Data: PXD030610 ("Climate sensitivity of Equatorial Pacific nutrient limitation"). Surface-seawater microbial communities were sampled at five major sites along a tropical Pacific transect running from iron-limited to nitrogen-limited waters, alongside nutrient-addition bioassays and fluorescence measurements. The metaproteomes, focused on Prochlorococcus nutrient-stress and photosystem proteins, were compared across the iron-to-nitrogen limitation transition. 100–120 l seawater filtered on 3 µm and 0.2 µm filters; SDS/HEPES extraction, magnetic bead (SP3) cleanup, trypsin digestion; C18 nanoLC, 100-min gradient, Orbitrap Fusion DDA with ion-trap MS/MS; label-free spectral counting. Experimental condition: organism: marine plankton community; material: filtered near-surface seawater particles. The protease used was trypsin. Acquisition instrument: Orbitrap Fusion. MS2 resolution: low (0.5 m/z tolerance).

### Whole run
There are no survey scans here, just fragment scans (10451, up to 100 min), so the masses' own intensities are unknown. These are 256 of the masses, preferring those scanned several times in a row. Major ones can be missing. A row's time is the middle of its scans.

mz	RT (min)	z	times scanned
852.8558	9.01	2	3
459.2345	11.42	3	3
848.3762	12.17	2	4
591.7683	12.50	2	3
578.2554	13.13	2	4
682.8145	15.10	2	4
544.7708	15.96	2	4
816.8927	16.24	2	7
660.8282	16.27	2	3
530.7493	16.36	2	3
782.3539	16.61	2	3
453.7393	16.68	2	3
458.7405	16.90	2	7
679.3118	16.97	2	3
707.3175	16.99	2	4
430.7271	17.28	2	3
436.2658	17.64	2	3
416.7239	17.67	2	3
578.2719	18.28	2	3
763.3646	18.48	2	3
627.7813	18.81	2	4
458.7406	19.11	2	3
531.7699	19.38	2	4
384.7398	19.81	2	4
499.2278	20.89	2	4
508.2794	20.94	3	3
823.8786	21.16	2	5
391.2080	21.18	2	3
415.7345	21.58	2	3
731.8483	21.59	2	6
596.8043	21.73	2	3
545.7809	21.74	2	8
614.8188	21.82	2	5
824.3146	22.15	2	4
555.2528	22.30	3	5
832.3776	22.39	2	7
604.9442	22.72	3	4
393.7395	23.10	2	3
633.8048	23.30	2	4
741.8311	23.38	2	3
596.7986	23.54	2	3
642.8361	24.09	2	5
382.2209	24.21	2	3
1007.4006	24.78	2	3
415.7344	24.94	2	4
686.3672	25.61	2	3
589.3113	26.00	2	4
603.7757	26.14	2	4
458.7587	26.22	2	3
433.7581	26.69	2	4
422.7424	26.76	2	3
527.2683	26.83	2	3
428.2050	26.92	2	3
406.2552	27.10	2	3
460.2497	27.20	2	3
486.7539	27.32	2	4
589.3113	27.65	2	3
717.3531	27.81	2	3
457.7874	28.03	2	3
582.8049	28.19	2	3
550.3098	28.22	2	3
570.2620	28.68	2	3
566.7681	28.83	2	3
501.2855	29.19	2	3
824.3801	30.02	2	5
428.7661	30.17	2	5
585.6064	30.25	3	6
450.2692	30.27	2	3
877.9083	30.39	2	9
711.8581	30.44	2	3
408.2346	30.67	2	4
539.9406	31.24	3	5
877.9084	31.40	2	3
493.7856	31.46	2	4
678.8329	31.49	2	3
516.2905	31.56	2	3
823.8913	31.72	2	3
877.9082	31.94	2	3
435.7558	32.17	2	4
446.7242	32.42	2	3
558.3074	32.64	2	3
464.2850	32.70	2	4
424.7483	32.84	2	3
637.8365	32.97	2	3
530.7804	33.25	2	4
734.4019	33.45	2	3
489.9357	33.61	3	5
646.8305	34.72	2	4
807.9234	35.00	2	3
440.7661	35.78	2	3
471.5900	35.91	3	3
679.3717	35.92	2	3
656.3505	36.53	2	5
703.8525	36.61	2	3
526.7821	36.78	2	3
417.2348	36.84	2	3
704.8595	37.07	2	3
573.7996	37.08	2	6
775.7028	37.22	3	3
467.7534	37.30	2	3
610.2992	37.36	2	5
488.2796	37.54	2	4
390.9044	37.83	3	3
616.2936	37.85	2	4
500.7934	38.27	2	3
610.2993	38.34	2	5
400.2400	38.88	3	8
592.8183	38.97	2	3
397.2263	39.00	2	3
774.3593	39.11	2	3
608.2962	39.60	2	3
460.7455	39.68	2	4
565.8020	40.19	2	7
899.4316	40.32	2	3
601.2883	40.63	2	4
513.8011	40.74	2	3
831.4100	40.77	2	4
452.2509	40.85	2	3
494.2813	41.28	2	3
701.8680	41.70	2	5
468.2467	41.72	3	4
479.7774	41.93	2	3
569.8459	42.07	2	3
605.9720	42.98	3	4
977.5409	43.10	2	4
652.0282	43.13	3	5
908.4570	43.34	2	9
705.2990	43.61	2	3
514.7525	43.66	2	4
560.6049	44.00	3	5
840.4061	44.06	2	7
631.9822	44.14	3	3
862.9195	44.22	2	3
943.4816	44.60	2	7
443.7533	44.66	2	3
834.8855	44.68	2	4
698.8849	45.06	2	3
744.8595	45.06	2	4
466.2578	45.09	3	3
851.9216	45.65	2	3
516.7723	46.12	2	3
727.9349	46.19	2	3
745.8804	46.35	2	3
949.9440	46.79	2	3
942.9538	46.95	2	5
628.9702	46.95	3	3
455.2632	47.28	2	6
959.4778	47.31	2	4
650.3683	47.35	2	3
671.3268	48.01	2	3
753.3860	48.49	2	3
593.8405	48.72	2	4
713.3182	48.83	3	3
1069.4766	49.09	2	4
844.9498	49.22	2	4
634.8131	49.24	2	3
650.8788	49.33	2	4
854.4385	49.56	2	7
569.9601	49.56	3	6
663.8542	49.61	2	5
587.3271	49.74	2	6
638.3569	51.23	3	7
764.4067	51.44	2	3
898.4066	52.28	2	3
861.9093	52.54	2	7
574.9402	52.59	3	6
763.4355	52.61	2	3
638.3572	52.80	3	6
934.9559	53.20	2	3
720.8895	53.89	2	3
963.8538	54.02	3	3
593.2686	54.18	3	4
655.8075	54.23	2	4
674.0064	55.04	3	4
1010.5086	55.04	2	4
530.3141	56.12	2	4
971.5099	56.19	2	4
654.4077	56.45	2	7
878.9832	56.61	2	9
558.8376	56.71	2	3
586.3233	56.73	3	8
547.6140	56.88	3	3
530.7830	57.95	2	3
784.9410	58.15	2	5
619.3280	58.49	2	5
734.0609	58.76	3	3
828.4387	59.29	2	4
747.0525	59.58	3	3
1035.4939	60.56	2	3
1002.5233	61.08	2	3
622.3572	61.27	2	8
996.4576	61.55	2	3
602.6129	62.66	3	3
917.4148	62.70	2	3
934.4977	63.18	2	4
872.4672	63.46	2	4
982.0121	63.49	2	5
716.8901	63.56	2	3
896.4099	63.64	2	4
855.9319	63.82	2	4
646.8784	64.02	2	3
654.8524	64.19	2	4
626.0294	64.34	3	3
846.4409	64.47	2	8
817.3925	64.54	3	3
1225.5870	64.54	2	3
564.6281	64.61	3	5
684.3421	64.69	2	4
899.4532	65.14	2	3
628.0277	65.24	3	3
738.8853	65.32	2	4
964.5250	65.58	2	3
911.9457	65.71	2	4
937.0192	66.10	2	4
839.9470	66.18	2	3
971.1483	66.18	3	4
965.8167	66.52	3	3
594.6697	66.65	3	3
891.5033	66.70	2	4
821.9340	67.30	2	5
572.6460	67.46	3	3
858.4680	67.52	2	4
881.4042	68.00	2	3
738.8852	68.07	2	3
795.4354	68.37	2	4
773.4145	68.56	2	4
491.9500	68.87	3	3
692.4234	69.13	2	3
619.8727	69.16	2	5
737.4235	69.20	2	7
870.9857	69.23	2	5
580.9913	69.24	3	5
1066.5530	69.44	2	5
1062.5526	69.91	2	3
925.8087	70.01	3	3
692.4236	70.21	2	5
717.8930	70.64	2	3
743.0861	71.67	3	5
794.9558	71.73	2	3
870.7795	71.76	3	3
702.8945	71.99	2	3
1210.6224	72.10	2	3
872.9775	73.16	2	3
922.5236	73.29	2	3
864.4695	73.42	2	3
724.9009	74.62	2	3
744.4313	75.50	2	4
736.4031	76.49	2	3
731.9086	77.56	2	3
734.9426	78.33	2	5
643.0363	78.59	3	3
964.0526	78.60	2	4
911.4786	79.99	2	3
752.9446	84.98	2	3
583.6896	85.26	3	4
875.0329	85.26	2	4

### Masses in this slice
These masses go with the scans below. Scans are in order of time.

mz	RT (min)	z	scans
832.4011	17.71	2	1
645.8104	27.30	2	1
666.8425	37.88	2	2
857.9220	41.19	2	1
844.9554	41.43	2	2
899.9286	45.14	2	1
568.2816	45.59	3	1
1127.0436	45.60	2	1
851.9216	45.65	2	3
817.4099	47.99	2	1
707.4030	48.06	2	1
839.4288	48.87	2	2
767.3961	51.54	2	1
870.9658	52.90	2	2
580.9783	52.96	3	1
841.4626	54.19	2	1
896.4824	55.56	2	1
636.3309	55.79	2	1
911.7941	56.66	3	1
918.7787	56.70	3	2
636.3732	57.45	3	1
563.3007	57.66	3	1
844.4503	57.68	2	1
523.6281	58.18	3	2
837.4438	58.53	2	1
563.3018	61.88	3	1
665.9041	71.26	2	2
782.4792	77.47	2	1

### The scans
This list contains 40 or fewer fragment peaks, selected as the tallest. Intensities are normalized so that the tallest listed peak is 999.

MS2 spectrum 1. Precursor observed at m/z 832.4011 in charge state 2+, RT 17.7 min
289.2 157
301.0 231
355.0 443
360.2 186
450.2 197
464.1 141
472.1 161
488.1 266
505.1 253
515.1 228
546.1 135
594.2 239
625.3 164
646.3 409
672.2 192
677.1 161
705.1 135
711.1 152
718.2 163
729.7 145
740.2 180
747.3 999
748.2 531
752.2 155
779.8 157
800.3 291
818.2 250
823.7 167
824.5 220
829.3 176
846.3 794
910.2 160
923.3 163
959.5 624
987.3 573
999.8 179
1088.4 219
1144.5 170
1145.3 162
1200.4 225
Proposed peptide: SETDSGQIVTGTQANR, 99%
Assignments: 289.2 is y2; 360.2 is y3; 488.1 is y4; 646.3 is y6; 747.3 is y7; 846.3 is y8; 959.5 is y9; 1144.5 is y11; 705.1 is b7; 818.2 is b8; 800.3 is b8-H2O; 748.2 is y7 isotope

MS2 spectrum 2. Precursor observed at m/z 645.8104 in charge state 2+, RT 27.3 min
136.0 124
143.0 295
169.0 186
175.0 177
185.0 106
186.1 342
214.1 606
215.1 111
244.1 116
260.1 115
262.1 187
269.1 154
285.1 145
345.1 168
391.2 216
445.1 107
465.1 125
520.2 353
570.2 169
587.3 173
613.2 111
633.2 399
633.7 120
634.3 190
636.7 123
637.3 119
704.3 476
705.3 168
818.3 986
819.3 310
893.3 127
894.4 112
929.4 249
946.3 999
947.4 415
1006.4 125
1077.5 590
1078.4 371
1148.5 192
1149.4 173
Proposed peptide: AAAAC[Carbamidomethyl]VINEESR, 99%
Assignments: 175.0 is y1; 262.1 is y2; 391.2 is y3; 520.2 is y4; 634.3 is y5; 1006.4 is y8; 1077.5 is y9; 1148.5 is y10; 143.0 is b2; 214.1 is b3; 285.1 is b4; 445.1 is b5; 244.1 is y2-H2O; 186.1 is a3; 636.7 is prec-H2O 2+; 1078.4 is y9 isotope; 1149.4 is y10 isotope

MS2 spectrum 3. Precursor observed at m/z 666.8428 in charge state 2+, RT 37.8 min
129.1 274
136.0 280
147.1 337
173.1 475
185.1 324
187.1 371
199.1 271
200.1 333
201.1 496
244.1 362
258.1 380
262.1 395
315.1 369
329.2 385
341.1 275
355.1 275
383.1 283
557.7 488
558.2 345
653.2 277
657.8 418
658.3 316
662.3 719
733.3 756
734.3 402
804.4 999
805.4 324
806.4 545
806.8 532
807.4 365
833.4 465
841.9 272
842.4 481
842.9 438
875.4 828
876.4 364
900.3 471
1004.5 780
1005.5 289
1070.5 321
Proposed peptide: SLQEAAASELASR, 99%
Assignments: 262.1 is y2; 662.3 is y6; 733.3 is y7; 804.4 is y8; 875.4 is y9; 1004.5 is y10; 201.1 is b2; 329.2 is b3; 653.2 is b7-H2O; 173.1 is a2; 657.8 is prec-H2O 2+; 734.3 is y7 isotope; 805.4 is y8 isotope; 876.4 is y9 isotope; 1005.5 is y10 isotope

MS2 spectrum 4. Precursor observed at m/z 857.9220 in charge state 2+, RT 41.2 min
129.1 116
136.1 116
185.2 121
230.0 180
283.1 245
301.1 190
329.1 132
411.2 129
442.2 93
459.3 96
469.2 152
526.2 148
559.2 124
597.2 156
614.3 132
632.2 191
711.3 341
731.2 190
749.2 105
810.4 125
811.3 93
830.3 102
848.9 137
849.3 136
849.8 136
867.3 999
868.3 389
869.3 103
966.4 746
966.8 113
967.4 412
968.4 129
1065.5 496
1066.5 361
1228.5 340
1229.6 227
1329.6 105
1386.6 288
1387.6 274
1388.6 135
Proposed peptide: GDGVGTYVVGVNADTYK, 99%
Assignments: 411.2 is y3; 526.2 is y4; 597.2 is y5; 711.3 is y6; 810.4 is y7; 867.3 is y8; 966.4 is y9; 1065.5 is y10; 1228.5 is y11; 1329.6 is y12; 1386.6 is y13; 230.0 is b3; 329.1 is b4; 749.2 is b8; 129.1 is y1-H2O; 469.2 is b6-H2O; 632.2 is b7-H2O; 731.2 is b8-H2O; 830.3 is b9-H2O; 301.1 is a4; 848.9 is prec-H2O 2+; 136.1 is imm. Y; 868.3 is y8 isotope; 1066.5 is y10 isotope; 1229.6 is y11 isotope

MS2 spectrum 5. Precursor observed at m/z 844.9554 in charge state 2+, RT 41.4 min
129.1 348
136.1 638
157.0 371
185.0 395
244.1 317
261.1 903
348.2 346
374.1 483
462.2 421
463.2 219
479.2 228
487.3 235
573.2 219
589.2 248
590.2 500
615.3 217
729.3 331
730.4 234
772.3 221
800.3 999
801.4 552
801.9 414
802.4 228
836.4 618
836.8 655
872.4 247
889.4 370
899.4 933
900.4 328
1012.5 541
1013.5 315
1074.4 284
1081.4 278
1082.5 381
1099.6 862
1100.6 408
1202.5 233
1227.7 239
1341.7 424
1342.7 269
Proposed peptide: SPYNQSLVANQLINK, 50% / SPYNQSLVANQIINK, 50%
Mass alone cannot separate the I and L versions.
Assignments (first sequence): 261.1 is y2; 374.1 is y3; 487.3 is y4; 615.3 is y5; 729.3 is y6; 800.3 is y7; 899.4 is y8; 1012.5 is y9; 1099.6 is y10; 1227.7 is y11; 1341.7 is y12; 801.9 is y14 2+; 185.0 is b2; 348.2 is b3; 462.2 is b4; 590.2 is b5; 889.4 is b8; 1074.4 is b10; 1202.5 is b11; 129.1 is y1-H2O; 573.2 is b5-NH3; 772.3 is b7-H2O; 872.4 is b8-NH3; 157.0 is a2; 836.4 is prec-H2O 2+; 136.1 is imm. Y; 801.4 is y7 isotope; 900.4 is y8 isotope; 1013.5 is y9 isotope; 1100.6 is y10 isotope; 1342.7 is y12 isotope

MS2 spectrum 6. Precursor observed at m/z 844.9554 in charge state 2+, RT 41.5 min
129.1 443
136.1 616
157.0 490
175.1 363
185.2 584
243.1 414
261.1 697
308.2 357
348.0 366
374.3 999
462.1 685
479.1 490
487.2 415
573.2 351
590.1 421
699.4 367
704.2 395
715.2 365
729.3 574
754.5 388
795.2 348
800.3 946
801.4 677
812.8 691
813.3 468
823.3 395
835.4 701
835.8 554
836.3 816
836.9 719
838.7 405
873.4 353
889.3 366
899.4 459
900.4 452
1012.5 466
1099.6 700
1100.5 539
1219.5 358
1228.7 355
Proposed peptide: SPYNQSLVANQLINK, 50% / SPYNQSLVANQIINK, 50%
Mass alone cannot separate the I and L versions.
Assignments (first sequence): 261.1 is y2; 374.3 is y3; 487.2 is y4; 729.3 is y6; 800.3 is y7; 899.4 is y8; 1012.5 is y9; 1099.6 is y10; 185.2 is b2; 348.0 is b3; 462.1 is b4; 590.1 is b5; 889.3 is b8; 129.1 is y1-H2O; 243.1 is y2-H2O; 573.2 is b5-NH3; 157.0 is a2; 835.8 is prec-H2O 2+; 136.1 is imm. Y; 1100.5 is y10 isotope

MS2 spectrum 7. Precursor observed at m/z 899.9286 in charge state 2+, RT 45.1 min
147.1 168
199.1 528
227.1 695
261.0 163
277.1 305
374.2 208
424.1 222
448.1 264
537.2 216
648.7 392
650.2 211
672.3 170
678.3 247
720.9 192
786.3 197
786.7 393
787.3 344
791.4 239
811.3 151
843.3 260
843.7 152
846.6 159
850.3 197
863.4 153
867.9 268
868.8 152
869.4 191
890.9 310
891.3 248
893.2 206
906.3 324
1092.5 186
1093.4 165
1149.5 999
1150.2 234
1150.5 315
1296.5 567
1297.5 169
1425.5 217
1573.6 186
Proposed peptide: ILFEM[Oxidation]GGEDITEETAK, 99%
Assignments: 147.1 is y1; 448.1 is y4; 678.3 is y6; 791.4 is y7; 906.3 is y8; 1092.5 is y10; 1149.5 is y11; 1296.5 is y12; 648.7 is y12 2+; 1425.5 is y13; 786.7 is y14 2+; 843.3 is y15 2+; 227.1 is b2; 374.2 is b3; 650.2 is b5; 893.2 is b8; 199.1 is a2; 890.9 is prec-H2O 2+; 1297.5 is y12 isotope

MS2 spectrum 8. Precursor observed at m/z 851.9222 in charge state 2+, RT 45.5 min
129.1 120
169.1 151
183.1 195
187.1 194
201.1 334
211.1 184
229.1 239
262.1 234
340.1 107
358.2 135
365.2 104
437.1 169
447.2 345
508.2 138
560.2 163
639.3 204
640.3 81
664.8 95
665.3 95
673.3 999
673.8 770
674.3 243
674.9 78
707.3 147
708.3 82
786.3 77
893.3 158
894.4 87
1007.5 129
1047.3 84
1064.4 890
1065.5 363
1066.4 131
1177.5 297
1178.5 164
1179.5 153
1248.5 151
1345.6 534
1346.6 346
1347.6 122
Proposed peptide: EVEPALGNGEFLGQKD, 99%
Assignments: 262.1 is y2; 447.2 is y4; 560.2 is y5; 707.3 is y6; 893.3 is y8; 1007.5 is y9; 1064.4 is y10; 1177.5 is y11; 1248.5 is y12; 1345.6 is y13; 673.3 is y13 2+; 229.1 is b2; 358.2 is b3; 639.3 is b6; 1047.3 is y10-NH3; 211.1 is b2-H2O; 340.1 is b3-H2O; 437.1 is b4-H2O; 508.2 is b5-H2O; 201.1 is a2; 640.3 is b6 isotope; 708.3 is y6 isotope; 894.4 is y8 isotope; 1065.5 is y10 isotope; 1178.5 is y11 isotope; 1346.6 is y13 isotope

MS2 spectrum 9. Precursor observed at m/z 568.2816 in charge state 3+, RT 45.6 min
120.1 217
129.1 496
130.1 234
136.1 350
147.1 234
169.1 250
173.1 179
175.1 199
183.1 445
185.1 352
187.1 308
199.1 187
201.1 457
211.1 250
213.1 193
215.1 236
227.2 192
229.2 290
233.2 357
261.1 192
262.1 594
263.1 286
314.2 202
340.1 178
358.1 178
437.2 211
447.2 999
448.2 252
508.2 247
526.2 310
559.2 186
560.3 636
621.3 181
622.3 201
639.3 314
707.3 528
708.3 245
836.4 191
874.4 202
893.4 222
Same neutral mass as scan 8, at another charge and at about the same time. Recurring here: that scan's b2, b3, b6, y2, y4, y5, y6 and y8.
Proposed peptide: EVEPALGNGEFLGQKD, 99%
Assignments: 262.1 is y2; 447.2 is y4; 560.3 is y5; 707.3 is y6; 836.4 is y7; 893.4 is y8; 229.2 is b2; 358.1 is b3; 526.2 is b5; 639.3 is b6; 211.1 is b2-H2O; 340.1 is b3-H2O; 437.2 is b4-H2O; 508.2 is b5-H2O; 621.3 is b6-H2O; 201.1 is a2; 120.1 is imm. F; 448.2 is y4 isotope; 708.3 is y6 isotope

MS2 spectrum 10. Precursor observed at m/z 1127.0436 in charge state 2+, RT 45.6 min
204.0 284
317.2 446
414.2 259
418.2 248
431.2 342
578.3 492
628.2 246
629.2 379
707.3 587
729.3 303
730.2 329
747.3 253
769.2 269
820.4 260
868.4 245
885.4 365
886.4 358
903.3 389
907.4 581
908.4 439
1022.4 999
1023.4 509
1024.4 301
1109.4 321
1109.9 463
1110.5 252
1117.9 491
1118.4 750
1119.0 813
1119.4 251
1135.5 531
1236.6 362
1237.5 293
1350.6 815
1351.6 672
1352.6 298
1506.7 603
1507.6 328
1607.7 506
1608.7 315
Proposed peptide: ASGTNSQTGVNTIDSLEC[Carbamidomethyl]TGLK, 99%
Assignments: 317.2 is y3; 418.2 is y4; 578.3 is y5; 707.3 is y6; 820.4 is y7; 907.4 is y8; 1022.4 is y9; 1135.5 is y10; 1236.6 is y11; 1350.6 is y12; 1506.7 is y14; 1607.7 is y15; 868.4 is y16 2+; 431.2 is b5; 747.3 is b8; 903.3 is b10; 414.2 is b5-NH3; 628.2 is b7-H2O; 629.2 is b7-NH3; 729.3 is b8-H2O; 730.2 is b8-NH3; 885.4 is b10-H2O; 1117.9 is prec-H2O 2+; 1119.0 is prec-NH3 2+; 1023.4 is y9 isotope; 1237.5 is y11 isotope; 1351.6 is y12 isotope; 1507.6 is y14 isotope; 1608.7 is y15 isotope

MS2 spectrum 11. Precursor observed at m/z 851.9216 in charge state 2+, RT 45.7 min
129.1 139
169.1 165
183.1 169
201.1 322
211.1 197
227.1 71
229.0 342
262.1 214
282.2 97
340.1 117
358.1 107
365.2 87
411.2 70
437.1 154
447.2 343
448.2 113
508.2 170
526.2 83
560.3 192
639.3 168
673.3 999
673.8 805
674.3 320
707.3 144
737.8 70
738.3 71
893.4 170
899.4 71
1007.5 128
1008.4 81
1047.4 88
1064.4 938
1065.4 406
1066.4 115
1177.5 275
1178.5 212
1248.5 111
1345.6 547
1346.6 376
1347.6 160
The same precursor as scan 8 and at about the same time. Recurring here: scan 8's y6, y8, y9, y10, y11, y12, y13 and y13 2+.
Proposed peptide: EVEPALGNGEFLGQKD, 99%
Assignments: 262.1 is y2; 447.2 is y4; 560.3 is y5; 707.3 is y6; 893.4 is y8; 1007.5 is y9; 1064.4 is y10; 1177.5 is y11; 1248.5 is y12; 1345.6 is y13; 673.3 is y13 2+; 738.3 is y14 2+; 229.0 is b2; 358.1 is b3; 526.2 is b5; 639.3 is b6; 1047.4 is y10-NH3; 211.1 is b2-H2O; 340.1 is b3-H2O; 437.1 is b4-H2O; 508.2 is b5-H2O; 201.1 is a2; 448.2 is y4 isotope; 1008.4 is y9 isotope; 1065.4 is y10 isotope; 1178.5 is y11 isotope; 1346.6 is y13 isotope

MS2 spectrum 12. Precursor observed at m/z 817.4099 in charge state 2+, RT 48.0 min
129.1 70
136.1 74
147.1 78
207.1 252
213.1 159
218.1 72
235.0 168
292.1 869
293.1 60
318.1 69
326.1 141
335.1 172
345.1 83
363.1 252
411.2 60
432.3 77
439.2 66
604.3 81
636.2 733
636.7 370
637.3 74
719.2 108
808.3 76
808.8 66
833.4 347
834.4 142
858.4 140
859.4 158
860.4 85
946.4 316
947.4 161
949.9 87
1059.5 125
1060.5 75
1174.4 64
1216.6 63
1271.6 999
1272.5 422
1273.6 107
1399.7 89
Proposed peptide: no peptide assigned

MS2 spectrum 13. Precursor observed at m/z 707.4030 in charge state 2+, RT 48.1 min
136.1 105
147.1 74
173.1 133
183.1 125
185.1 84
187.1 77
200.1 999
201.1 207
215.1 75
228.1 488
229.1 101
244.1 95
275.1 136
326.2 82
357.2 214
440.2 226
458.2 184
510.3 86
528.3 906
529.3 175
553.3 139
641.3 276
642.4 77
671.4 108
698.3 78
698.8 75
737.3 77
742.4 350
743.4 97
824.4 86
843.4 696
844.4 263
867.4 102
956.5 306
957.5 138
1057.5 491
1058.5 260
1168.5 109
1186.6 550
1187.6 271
Proposed peptide: NIETLTTLPGVGAK, 99%
Assignments: 147.1 is y1; 275.1 is y3; 528.3 is y6; 641.3 is y7; 742.4 is y8; 843.4 is y9; 956.5 is y10; 1057.5 is y11; 1186.6 is y12; 228.1 is b2; 458.2 is b4; 510.3 is y6-H2O; 440.2 is b4-H2O; 553.3 is b5-H2O; 200.1 is a2; 357.2 is b3 or y4-NH3; 1168.5 is y12-H2O or a12; 698.3 is prec-H2O 2+; 529.3 is y6 isotope; 642.4 is y7 isotope; 743.4 is y8 isotope; 844.4 is y9 isotope; 957.5 is y10 isotope; 1058.5 is y11 isotope; 1187.6 is y12 isotope

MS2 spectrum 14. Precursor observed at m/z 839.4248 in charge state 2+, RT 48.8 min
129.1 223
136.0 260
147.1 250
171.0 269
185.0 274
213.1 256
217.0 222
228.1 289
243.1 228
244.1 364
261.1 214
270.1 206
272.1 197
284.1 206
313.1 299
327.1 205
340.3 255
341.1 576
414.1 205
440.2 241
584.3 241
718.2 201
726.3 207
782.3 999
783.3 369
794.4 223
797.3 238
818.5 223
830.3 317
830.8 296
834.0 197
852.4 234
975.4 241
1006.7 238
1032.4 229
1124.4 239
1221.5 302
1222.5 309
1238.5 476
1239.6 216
Proposed peptide: VGALVNGDGLPTGWQGH, 99%
Assignments: 213.1 is y2; 584.3 is y5; 782.3 is y7; 1124.4 is y11; 1238.5 is y12; 228.1 is b3; 440.2 is b5; 726.3 is b8; 1221.5 is y12-NH3; 975.4 is b11-H2O; 129.1 is a2; 313.1 is a4; 341.1 is b4 or y3; 830.3 is prec-H2O 2+; 1239.6 is y12 isotope

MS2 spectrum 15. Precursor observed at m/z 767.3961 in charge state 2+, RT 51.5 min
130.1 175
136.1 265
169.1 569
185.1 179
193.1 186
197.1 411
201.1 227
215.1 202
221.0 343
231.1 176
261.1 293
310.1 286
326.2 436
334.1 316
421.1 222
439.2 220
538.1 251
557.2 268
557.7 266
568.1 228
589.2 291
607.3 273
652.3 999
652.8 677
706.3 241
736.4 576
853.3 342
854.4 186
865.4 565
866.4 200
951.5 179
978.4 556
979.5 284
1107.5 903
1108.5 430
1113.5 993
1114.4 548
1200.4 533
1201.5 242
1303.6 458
Proposed peptide: ETPVELEFSQINK, 99%
Assignments: 261.1 is y2; 589.2 is y5; 736.4 is y6; 865.4 is y7; 978.4 is y8; 1107.5 is y9; 1303.6 is y11; 652.3 is y11 2+; 231.1 is b2; 130.1 is y1-NH3; 310.1 is b3-H2O; 538.1 is b5-H2O; 866.4 is y7 isotope; 979.5 is y8 isotope; 1108.5 is y9 isotope

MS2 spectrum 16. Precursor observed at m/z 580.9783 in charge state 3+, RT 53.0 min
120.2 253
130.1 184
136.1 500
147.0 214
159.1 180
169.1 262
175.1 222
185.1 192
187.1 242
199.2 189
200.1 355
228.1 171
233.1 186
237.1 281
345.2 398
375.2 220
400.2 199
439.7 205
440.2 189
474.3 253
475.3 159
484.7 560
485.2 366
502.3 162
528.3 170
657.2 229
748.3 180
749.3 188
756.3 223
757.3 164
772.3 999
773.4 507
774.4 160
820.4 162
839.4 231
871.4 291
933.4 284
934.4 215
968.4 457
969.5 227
Proposed peptide: IFNVLGEPVDEQGPVK, 99%
Assignments: 147.0 is y1; 400.2 is y4; 528.3 is y5; 657.2 is y6; 772.3 is y7; 871.4 is y8; 968.4 is y9; 484.7 is y9 2+; 375.2 is b3; 474.3 is b4; 748.3 is b14 2+; 130.1 is y1-NH3; 228.1 is y2-H2O; 756.3 is b7-NH3; 233.1 is a2; 120.2 is imm. F

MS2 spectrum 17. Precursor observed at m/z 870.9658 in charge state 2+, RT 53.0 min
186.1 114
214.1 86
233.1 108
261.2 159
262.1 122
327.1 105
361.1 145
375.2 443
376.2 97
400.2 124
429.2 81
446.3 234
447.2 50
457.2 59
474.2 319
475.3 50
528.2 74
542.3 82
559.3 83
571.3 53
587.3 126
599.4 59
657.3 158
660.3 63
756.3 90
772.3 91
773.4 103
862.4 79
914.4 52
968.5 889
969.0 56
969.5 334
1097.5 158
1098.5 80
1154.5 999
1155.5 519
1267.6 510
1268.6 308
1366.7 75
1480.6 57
Same neutral mass as scan 16, in a different charge state and at about the same time. Recurring here: scan 16's b3, b4, y4, y5, y6, y7 and y9.
Proposed peptide: IFNVLGEPVDEQGPVK, 99%
Assignments: 400.2 is y4; 528.2 is y5; 657.3 is y6; 772.3 is y7; 968.5 is y9; 1097.5 is y10; 1154.5 is y11; 1267.6 is y12; 1366.7 is y13; 1480.6 is y14; 261.2 is b2; 375.2 is b3; 474.2 is b4; 587.3 is b5; 773.4 is b7; 457.2 is b4-NH3; 756.3 is b7-NH3; 233.1 is a2; 446.3 is a4; 559.3 is a5; 376.2 is b3 isotope; 475.3 is b4 isotope; 1098.5 is y10 isotope; 1155.5 is y11 isotope; 1268.6 is y12 isotope

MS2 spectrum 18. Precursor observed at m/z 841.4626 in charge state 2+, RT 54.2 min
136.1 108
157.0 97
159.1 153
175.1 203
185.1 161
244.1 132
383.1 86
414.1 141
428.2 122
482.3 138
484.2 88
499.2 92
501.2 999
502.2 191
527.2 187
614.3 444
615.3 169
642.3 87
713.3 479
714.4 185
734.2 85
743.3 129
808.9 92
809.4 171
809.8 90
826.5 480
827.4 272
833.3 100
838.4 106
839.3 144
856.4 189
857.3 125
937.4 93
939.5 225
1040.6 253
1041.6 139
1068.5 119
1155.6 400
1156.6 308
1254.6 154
Proposed peptide: LAENVDTLIVIPNDR, 99%
Assignments: 175.1 is y1; 501.2 is y4; 614.3 is y5; 713.3 is y6; 826.5 is y7; 939.5 is y8; 1040.6 is y9; 1155.6 is y10; 1254.6 is y11; 185.1 is b2; 428.2 is b4; 527.2 is b5; 642.3 is b6; 743.3 is b7; 856.4 is b8; 1068.5 is b10; 484.2 is y4-NH3; 809.4 is y7-NH3; 838.4 is b8-H2O; 839.3 is b8-NH3; 499.2 is a5; 157.0 is a2 or y1-H2O; 502.2 is y4 isotope; 615.3 is y5 isotope; 714.4 is y6 isotope; 827.4 is y7 isotope; 857.3 is b8 isotope; 1041.6 is y9 isotope; 1156.6 is y10 isotope

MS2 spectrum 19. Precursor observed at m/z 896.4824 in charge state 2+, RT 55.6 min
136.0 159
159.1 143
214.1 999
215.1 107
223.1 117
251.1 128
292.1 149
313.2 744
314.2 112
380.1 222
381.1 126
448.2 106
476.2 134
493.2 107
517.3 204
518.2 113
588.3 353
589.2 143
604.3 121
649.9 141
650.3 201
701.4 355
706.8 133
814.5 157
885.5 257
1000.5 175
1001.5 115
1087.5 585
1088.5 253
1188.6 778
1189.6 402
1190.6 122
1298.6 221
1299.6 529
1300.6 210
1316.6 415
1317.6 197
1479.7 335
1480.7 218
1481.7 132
Proposed peptide: VNVYQTSDAILAEQLK, 99%
Assignments: 517.3 is y4; 588.3 is y5; 701.4 is y6; 814.5 is y7; 885.5 is y8; 1000.5 is y9; 1087.5 is y10; 1188.6 is y11; 1316.6 is y12; 1479.7 is y13; 214.1 is b2; 313.2 is b3; 476.2 is b4; 604.3 is b5; 1298.6 is y12-H2O; 1299.6 is y12-NH3; 649.9 is y12-H2O 2+; 448.2 is a4; 136.0 is imm. Y; 589.2 is y5 isotope; 1001.5 is y9 isotope; 1088.5 is y10 isotope; 1189.6 is y11 isotope; 1300.6 is y12-NH3 isotope; 1317.6 is y12 isotope; 1480.7 is y13 isotope

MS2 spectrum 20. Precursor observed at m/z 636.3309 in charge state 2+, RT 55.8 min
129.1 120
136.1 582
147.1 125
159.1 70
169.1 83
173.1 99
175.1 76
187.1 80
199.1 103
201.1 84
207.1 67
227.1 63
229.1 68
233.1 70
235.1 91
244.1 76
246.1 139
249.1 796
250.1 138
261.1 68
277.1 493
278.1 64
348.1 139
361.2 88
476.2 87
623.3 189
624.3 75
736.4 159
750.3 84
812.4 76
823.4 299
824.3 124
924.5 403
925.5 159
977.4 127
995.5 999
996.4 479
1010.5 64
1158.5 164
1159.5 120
Proposed peptide: LYATSLFDDVK, 99%
Assignments: 147.1 is y1; 246.1 is y2; 361.2 is y3; 476.2 is y4; 623.3 is y5; 736.4 is y6; 823.4 is y7; 924.5 is y8; 995.5 is y9; 1158.5 is y10; 277.1 is b2; 348.1 is b3; 129.1 is y1-H2O; 229.1 is y2-NH3; 977.4 is y9-H2O; 249.1 is a2; 136.1 is imm. Y; 624.3 is y5 isotope; 824.3 is y7 isotope; 925.5 is y8 isotope; 996.4 is y9 isotope; 1159.5 is y10 isotope

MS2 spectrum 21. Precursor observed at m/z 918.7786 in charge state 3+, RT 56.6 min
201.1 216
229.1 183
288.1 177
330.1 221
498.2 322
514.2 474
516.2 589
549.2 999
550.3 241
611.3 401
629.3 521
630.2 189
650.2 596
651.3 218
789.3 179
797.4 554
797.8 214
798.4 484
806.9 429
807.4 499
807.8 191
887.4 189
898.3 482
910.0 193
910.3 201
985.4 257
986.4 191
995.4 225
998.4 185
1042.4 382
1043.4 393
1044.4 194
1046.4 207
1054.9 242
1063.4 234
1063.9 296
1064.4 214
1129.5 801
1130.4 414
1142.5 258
Proposed peptide: DLTADLPSSIQ[Deamidated]PGTEVSGSTFTPNYR, 85%
Assignments: 549.2 is y4; 650.2 is y5; 797.4 is y6; 898.3 is y7; 985.4 is y8; 1042.4 is y9; 1129.5 is y10; 807.4 is y15 2+; 1063.9 is y20 2+; 229.1 is b2; 330.1 is b3; 516.2 is b5; 629.3 is b6; 1142.5 is b11; 797.8 is y15-H2O 2+; 498.2 is b5-H2O; 611.3 is b6-H2O; 995.4 is b10-H2O; 201.1 is a2 or b4 2+; 1054.9 is y20-NH3 2+ or y20-H2O 2+; 550.3 is y4 isotope; 630.2 is b6 isotope; 651.3 is y5 isotope; 986.4 is y8 isotope; 1130.4 is y10 isotope

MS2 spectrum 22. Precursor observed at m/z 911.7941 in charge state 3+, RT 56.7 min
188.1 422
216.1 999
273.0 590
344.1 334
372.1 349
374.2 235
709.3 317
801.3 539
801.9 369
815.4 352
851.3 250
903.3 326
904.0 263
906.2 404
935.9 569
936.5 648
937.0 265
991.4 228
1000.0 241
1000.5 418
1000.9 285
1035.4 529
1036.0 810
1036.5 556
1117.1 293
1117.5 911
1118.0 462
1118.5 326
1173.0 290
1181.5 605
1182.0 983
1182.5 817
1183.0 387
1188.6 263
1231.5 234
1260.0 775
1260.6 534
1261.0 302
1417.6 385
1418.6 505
Proposed peptide: NTGVEYAQGLVALGGDDEELAKENIK, 99%
Assignments: 374.2 is y3; 815.4 is y7; 1188.6 is y10; 1417.6 is y13; 709.3 is y13 2+; 801.3 is y15 2+; 851.3 is y16 2+; 936.5 is y18 2+; 1000.5 is y19 2+; 1036.0 is y20 2+; 1117.5 is y21 2+; 1182.0 is y22 2+; 1231.5 is y23 2+; 1260.0 is y24 2+; 216.1 is b2; 273.0 is b3; 372.1 is b4; 903.3 is b9-NH3; 188.1 is a2; 991.4 is y19-NH3 2+ or y19-H2O 2+; 1173.0 is y22-NH3 2+ or y22-H2O 2+

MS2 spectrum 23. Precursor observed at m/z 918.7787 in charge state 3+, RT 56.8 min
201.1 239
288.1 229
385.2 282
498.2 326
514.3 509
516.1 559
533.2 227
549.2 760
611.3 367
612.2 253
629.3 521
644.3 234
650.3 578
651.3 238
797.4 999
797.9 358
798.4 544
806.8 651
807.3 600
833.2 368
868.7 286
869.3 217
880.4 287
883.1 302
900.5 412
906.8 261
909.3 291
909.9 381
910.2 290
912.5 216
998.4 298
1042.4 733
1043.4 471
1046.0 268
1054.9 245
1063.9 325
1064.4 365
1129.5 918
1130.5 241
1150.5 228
Same precursor as scan 21 and at about the same time. Shared peaks include scan 21's b5, b6, y4, y5, y6, y9, y10 and y20 2+.
Proposed peptide: DLTADLPSSIQ[Deamidated]PGTEVSGSTFTPNYR, 70% / DLTADLPSSIQPGTEVSGSTFTPNYR isolated at M+1, 15%
Deamidation and a 13C precursor both add about 1 Da.
Assignments (first sequence): 549.2 is y4; 650.3 is y5; 797.4 is y6; 1042.4 is y9; 1129.5 is y10; 806.8 is y15 2+; 1063.9 is y20 2+; 516.1 is b5; 629.3 is b6; 900.5 is b9; 880.4 is y7-H2O; 498.2 is b5-H2O; 611.3 is b6-H2O; 201.1 is a2 or b4 2+; 1054.9 is y20-H2O 2+ or y20-NH3 2+; 651.3 is y5 isotope; 1043.4 is y9 isotope; 1130.5 is y10 isotope

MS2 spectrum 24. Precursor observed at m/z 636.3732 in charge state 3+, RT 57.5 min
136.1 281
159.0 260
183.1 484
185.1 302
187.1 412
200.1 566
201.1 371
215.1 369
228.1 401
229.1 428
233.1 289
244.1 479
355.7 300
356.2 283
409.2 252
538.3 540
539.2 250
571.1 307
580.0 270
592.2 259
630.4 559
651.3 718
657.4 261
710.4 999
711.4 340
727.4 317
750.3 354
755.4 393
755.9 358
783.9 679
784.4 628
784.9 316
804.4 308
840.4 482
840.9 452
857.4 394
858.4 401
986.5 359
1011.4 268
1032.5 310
Proposed peptide: QVIGPVLDVEFPAGKLPK, 90%
Assignments: 244.1 is y2; 710.4 is y7; 355.7 is y7 2+; 857.4 is y8; 986.5 is y9; 657.4 is y12 2+; 755.4 is y14 2+; 783.9 is y15 2+; 840.4 is y16 2+; 228.1 is b2; 804.4 is b8-H2O; 200.1 is a2; 592.2 is y11-NH3 2+ or y11-H2O 2+; 630.4 is prec-H2O 3+; 711.4 is y7 isotope

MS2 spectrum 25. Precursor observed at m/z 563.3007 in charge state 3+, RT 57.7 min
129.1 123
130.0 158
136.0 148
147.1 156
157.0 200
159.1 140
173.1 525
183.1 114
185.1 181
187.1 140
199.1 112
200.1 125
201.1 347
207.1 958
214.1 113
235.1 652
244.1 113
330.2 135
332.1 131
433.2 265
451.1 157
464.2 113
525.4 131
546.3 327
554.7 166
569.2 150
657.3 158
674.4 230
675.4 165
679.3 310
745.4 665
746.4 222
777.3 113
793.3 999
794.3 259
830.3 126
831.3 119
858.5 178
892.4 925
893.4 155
Proposed peptide: SLEASVNELAQITGQK, 99%
Assignments: 147.1 is y1; 332.1 is y3; 433.2 is y4; 546.3 is y5; 674.4 is y6; 745.4 is y7; 858.5 is y8; 201.1 is b2; 330.2 is b3; 830.3 is b8; 679.3 is b13 2+; 129.1 is y1-H2O; 183.1 is b2-H2O; 569.2 is b6-H2O; 173.1 is a2; 746.4 is y7 isotope

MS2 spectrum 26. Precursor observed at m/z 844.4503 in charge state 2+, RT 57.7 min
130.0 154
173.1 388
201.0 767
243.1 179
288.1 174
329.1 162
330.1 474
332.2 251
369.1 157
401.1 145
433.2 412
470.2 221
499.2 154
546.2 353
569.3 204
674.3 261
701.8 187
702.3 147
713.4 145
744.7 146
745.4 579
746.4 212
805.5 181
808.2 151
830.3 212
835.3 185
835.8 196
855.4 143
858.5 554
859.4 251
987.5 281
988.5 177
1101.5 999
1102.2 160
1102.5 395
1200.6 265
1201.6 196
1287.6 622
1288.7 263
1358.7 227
The same neutral mass as scan 25, in a different charge state and at about the same time. The peaks in common include scan 25's b3, b8, y3, y4, y5, y6, y7 and y8.
Proposed peptide: SLEASVNELAQITGQK, 99%
Assignments: 332.2 is y3; 433.2 is y4; 546.2 is y5; 674.3 is y6; 745.4 is y7; 858.5 is y8; 987.5 is y9; 1101.5 is y10; 1200.6 is y11; 1287.6 is y12; 1358.7 is y13; 201.0 is b2; 330.1 is b3; 401.1 is b4; 830.3 is b8; 130.0 is y1-NH3; 470.2 is b5-H2O; 569.3 is b6-H2O; 173.1 is a2; 835.3 is prec-H2O 2+; 746.4 is y7 isotope; 859.4 is y8 isotope; 988.5 is y9 isotope; 1201.6 is y11 isotope; 1288.7 is y12 isotope

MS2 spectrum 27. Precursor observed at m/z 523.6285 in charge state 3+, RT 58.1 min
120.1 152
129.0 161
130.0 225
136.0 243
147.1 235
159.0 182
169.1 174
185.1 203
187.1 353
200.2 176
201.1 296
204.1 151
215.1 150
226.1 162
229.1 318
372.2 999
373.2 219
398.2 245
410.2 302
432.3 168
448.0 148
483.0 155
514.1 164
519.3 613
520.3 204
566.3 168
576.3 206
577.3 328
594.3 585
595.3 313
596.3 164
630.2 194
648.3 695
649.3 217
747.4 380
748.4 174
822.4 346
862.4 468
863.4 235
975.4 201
Relative to scan 24, the neutral mass is about 338.23 Da lighter. Shifted by that mass: scan 24's y7 to 372.2 (y4 here), y8 to 519.3 (y5 here), y9 to 648.3 (y6 here).
Proposed peptide: QVIGPVLDVEFPAGK, 99%
Assignments: 147.1 is y1; 204.1 is y2; 372.2 is y4; 519.3 is y5; 648.3 is y6; 747.4 is y7; 862.4 is y8; 975.4 is y9; 398.2 is b4; 594.3 is b6; 822.4 is b8; 129.0 is y1-H2O; 130.0 is y1-NH3; 630.2 is y6-H2O; 576.3 is b6-H2O; 577.3 is b6-NH3 or y11-H2O 2+; 120.1 is imm. F; 373.2 is y4 isotope; 520.3 is y5 isotope; 649.3 is y6 isotope; 748.4 is y7 isotope; 863.4 is y8 isotope

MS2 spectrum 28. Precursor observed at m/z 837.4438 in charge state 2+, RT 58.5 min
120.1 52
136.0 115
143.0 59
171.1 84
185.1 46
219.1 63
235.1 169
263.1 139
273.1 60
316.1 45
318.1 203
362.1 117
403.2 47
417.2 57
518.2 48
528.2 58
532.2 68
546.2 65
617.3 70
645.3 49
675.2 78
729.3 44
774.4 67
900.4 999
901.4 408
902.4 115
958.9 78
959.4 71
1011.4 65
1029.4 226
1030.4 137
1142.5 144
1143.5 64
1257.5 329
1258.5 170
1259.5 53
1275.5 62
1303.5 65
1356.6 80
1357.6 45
Proposed peptide: AVFVDLEPSVVDEVR, 99%
Assignments: 403.2 is y3; 518.2 is y4; 900.4 is y8; 1029.4 is y9; 1142.5 is y10; 1257.5 is y11; 1356.6 is y12; 171.1 is b2; 318.1 is b3; 417.2 is b4; 532.2 is b5; 645.3 is b6; 774.4 is b7; 1011.4 is y9-H2O; 143.0 is a2; 120.1 is imm. F; 901.4 is y8 isotope; 1030.4 is y9 isotope; 1143.5 is y10 isotope; 1258.5 is y11 isotope; 1357.6 is y12 isotope

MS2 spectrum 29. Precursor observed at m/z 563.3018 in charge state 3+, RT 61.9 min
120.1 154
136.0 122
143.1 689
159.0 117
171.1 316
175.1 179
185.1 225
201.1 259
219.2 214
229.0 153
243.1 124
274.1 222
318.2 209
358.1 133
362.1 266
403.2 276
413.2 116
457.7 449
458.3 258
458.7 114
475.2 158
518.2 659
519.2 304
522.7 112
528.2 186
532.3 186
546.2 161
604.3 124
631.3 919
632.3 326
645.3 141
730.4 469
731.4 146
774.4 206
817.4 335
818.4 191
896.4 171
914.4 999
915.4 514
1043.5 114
Proposed peptide: unidentified

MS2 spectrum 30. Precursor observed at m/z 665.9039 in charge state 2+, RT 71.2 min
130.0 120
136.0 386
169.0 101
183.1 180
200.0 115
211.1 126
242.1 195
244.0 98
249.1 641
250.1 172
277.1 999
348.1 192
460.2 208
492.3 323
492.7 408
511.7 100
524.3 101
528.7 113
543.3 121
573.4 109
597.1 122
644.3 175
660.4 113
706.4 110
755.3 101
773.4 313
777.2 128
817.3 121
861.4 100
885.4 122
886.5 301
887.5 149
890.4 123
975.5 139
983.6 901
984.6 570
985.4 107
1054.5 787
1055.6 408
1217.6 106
Proposed peptide: IYAPLEALSIIK, 99%
Assignments: 460.2 is y4; 573.4 is y5; 644.3 is y6; 773.4 is y7; 886.5 is y8; 983.6 is y9; 492.7 is y9 2+; 1054.5 is y10; 1217.6 is y11; 277.1 is b2; 348.1 is b3; 130.0 is y1-NH3; 242.1 is y2-H2O; 755.3 is y7-H2O; 249.1 is a2; 136.0 is imm. Y; 887.5 is y8 isotope; 984.6 is y9 isotope; 1055.6 is y10 isotope

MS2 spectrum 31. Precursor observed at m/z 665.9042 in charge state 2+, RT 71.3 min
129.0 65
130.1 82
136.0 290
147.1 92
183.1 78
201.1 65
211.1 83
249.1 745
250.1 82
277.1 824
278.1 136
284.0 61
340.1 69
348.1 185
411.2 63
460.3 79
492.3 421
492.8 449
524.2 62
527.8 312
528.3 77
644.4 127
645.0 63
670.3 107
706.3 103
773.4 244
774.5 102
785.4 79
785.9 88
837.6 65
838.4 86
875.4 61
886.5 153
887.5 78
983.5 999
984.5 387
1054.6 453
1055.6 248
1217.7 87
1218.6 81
Same precursor as scan 30 and at about the same time. Shared peaks include scan 30's y4, y6, y7, y8, y9, y9 2+, y10 and y11.
Proposed peptide: IYAPLEALSIIK, 99%
Assignments: 147.1 is y1; 460.3 is y4; 644.4 is y6; 773.4 is y7; 886.5 is y8; 983.5 is y9; 492.8 is y9 2+; 1054.6 is y10; 527.8 is y10 2+; 1217.7 is y11; 277.1 is b2; 348.1 is b3; 129.0 is y1-H2O; 130.1 is y1-NH3; 670.3 is b6-NH3; 249.1 is a2; 136.0 is imm. Y; 774.5 is y7 isotope; 887.5 is y8 isotope; 984.5 is y9 isotope; 1055.6 is y10 isotope; 1218.6 is y11 isotope

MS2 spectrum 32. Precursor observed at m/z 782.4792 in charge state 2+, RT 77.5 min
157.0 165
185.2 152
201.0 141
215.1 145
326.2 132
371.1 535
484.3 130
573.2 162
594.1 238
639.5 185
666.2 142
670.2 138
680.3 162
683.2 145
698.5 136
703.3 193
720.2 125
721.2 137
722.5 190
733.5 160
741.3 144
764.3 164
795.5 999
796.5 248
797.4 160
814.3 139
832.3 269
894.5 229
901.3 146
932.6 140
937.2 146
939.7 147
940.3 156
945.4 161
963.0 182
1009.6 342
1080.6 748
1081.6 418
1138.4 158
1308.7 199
Proposed peptide: LAADIADVPLIILAR, 99%
Assignments: 698.5 is y6; 795.5 is y7; 894.5 is y8; 1009.6 is y9; 1080.6 is y10; 1308.7 is y12; 185.2 is b2; 371.1 is b4; 484.3 is b5; 670.2 is b7; 157.0 is a2 or y1-H2O; 796.5 is y7 isotope; 1081.6 is y10 isotope

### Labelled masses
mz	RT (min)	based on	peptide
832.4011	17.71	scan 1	SETDSGQIVTGTQANR
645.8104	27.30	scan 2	AAAAC[Carbamidomethyl]VINEESR
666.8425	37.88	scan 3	SLQEAAASELASR
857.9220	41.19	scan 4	GDGVGTYVVGVNADTYK
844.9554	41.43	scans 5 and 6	SPYNQSLVANQLINK (I or L uncertain)
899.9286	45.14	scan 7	ILFEM[Oxidation]GGEDITEETAK
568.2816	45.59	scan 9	EVEPALGNGEFLGQKD
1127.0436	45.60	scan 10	ASGTNSQTGVNTIDSLEC[Carbamidomethyl]TGLK
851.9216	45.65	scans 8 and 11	EVEPALGNGEFLGQKD
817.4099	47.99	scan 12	unassigned
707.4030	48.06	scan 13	NIETLTTLPGVGAK
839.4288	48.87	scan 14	VGALVNGDGLPTGWQGH
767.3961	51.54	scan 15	ETPVELEFSQINK
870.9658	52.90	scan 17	IFNVLGEPVDEQGPVK
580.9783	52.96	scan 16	IFNVLGEPVDEQGPVK
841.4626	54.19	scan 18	LAENVDTLIVIPNDR
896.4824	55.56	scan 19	VNVYQTSDAILAEQLK
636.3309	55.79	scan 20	LYATSLFDDVK
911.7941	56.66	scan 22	NTGVEYAQGLVALGGDDEELAKENIK
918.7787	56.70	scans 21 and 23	DLTADLPSSIQ[Deamidated]PGTEVSGSTFTPNYR
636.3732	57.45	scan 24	QVIGPVLDVEFPAGKLPK
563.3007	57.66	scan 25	SLEASVNELAQITGQK
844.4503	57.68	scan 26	SLEASVNELAQITGQK
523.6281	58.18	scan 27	QVIGPVLDVEFPAGK
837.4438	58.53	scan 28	AVFVDLEPSVVDEVR
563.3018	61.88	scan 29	unassigned
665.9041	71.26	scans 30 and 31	IYAPLEALSIIK
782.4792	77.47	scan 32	LAADIADVPLIILAR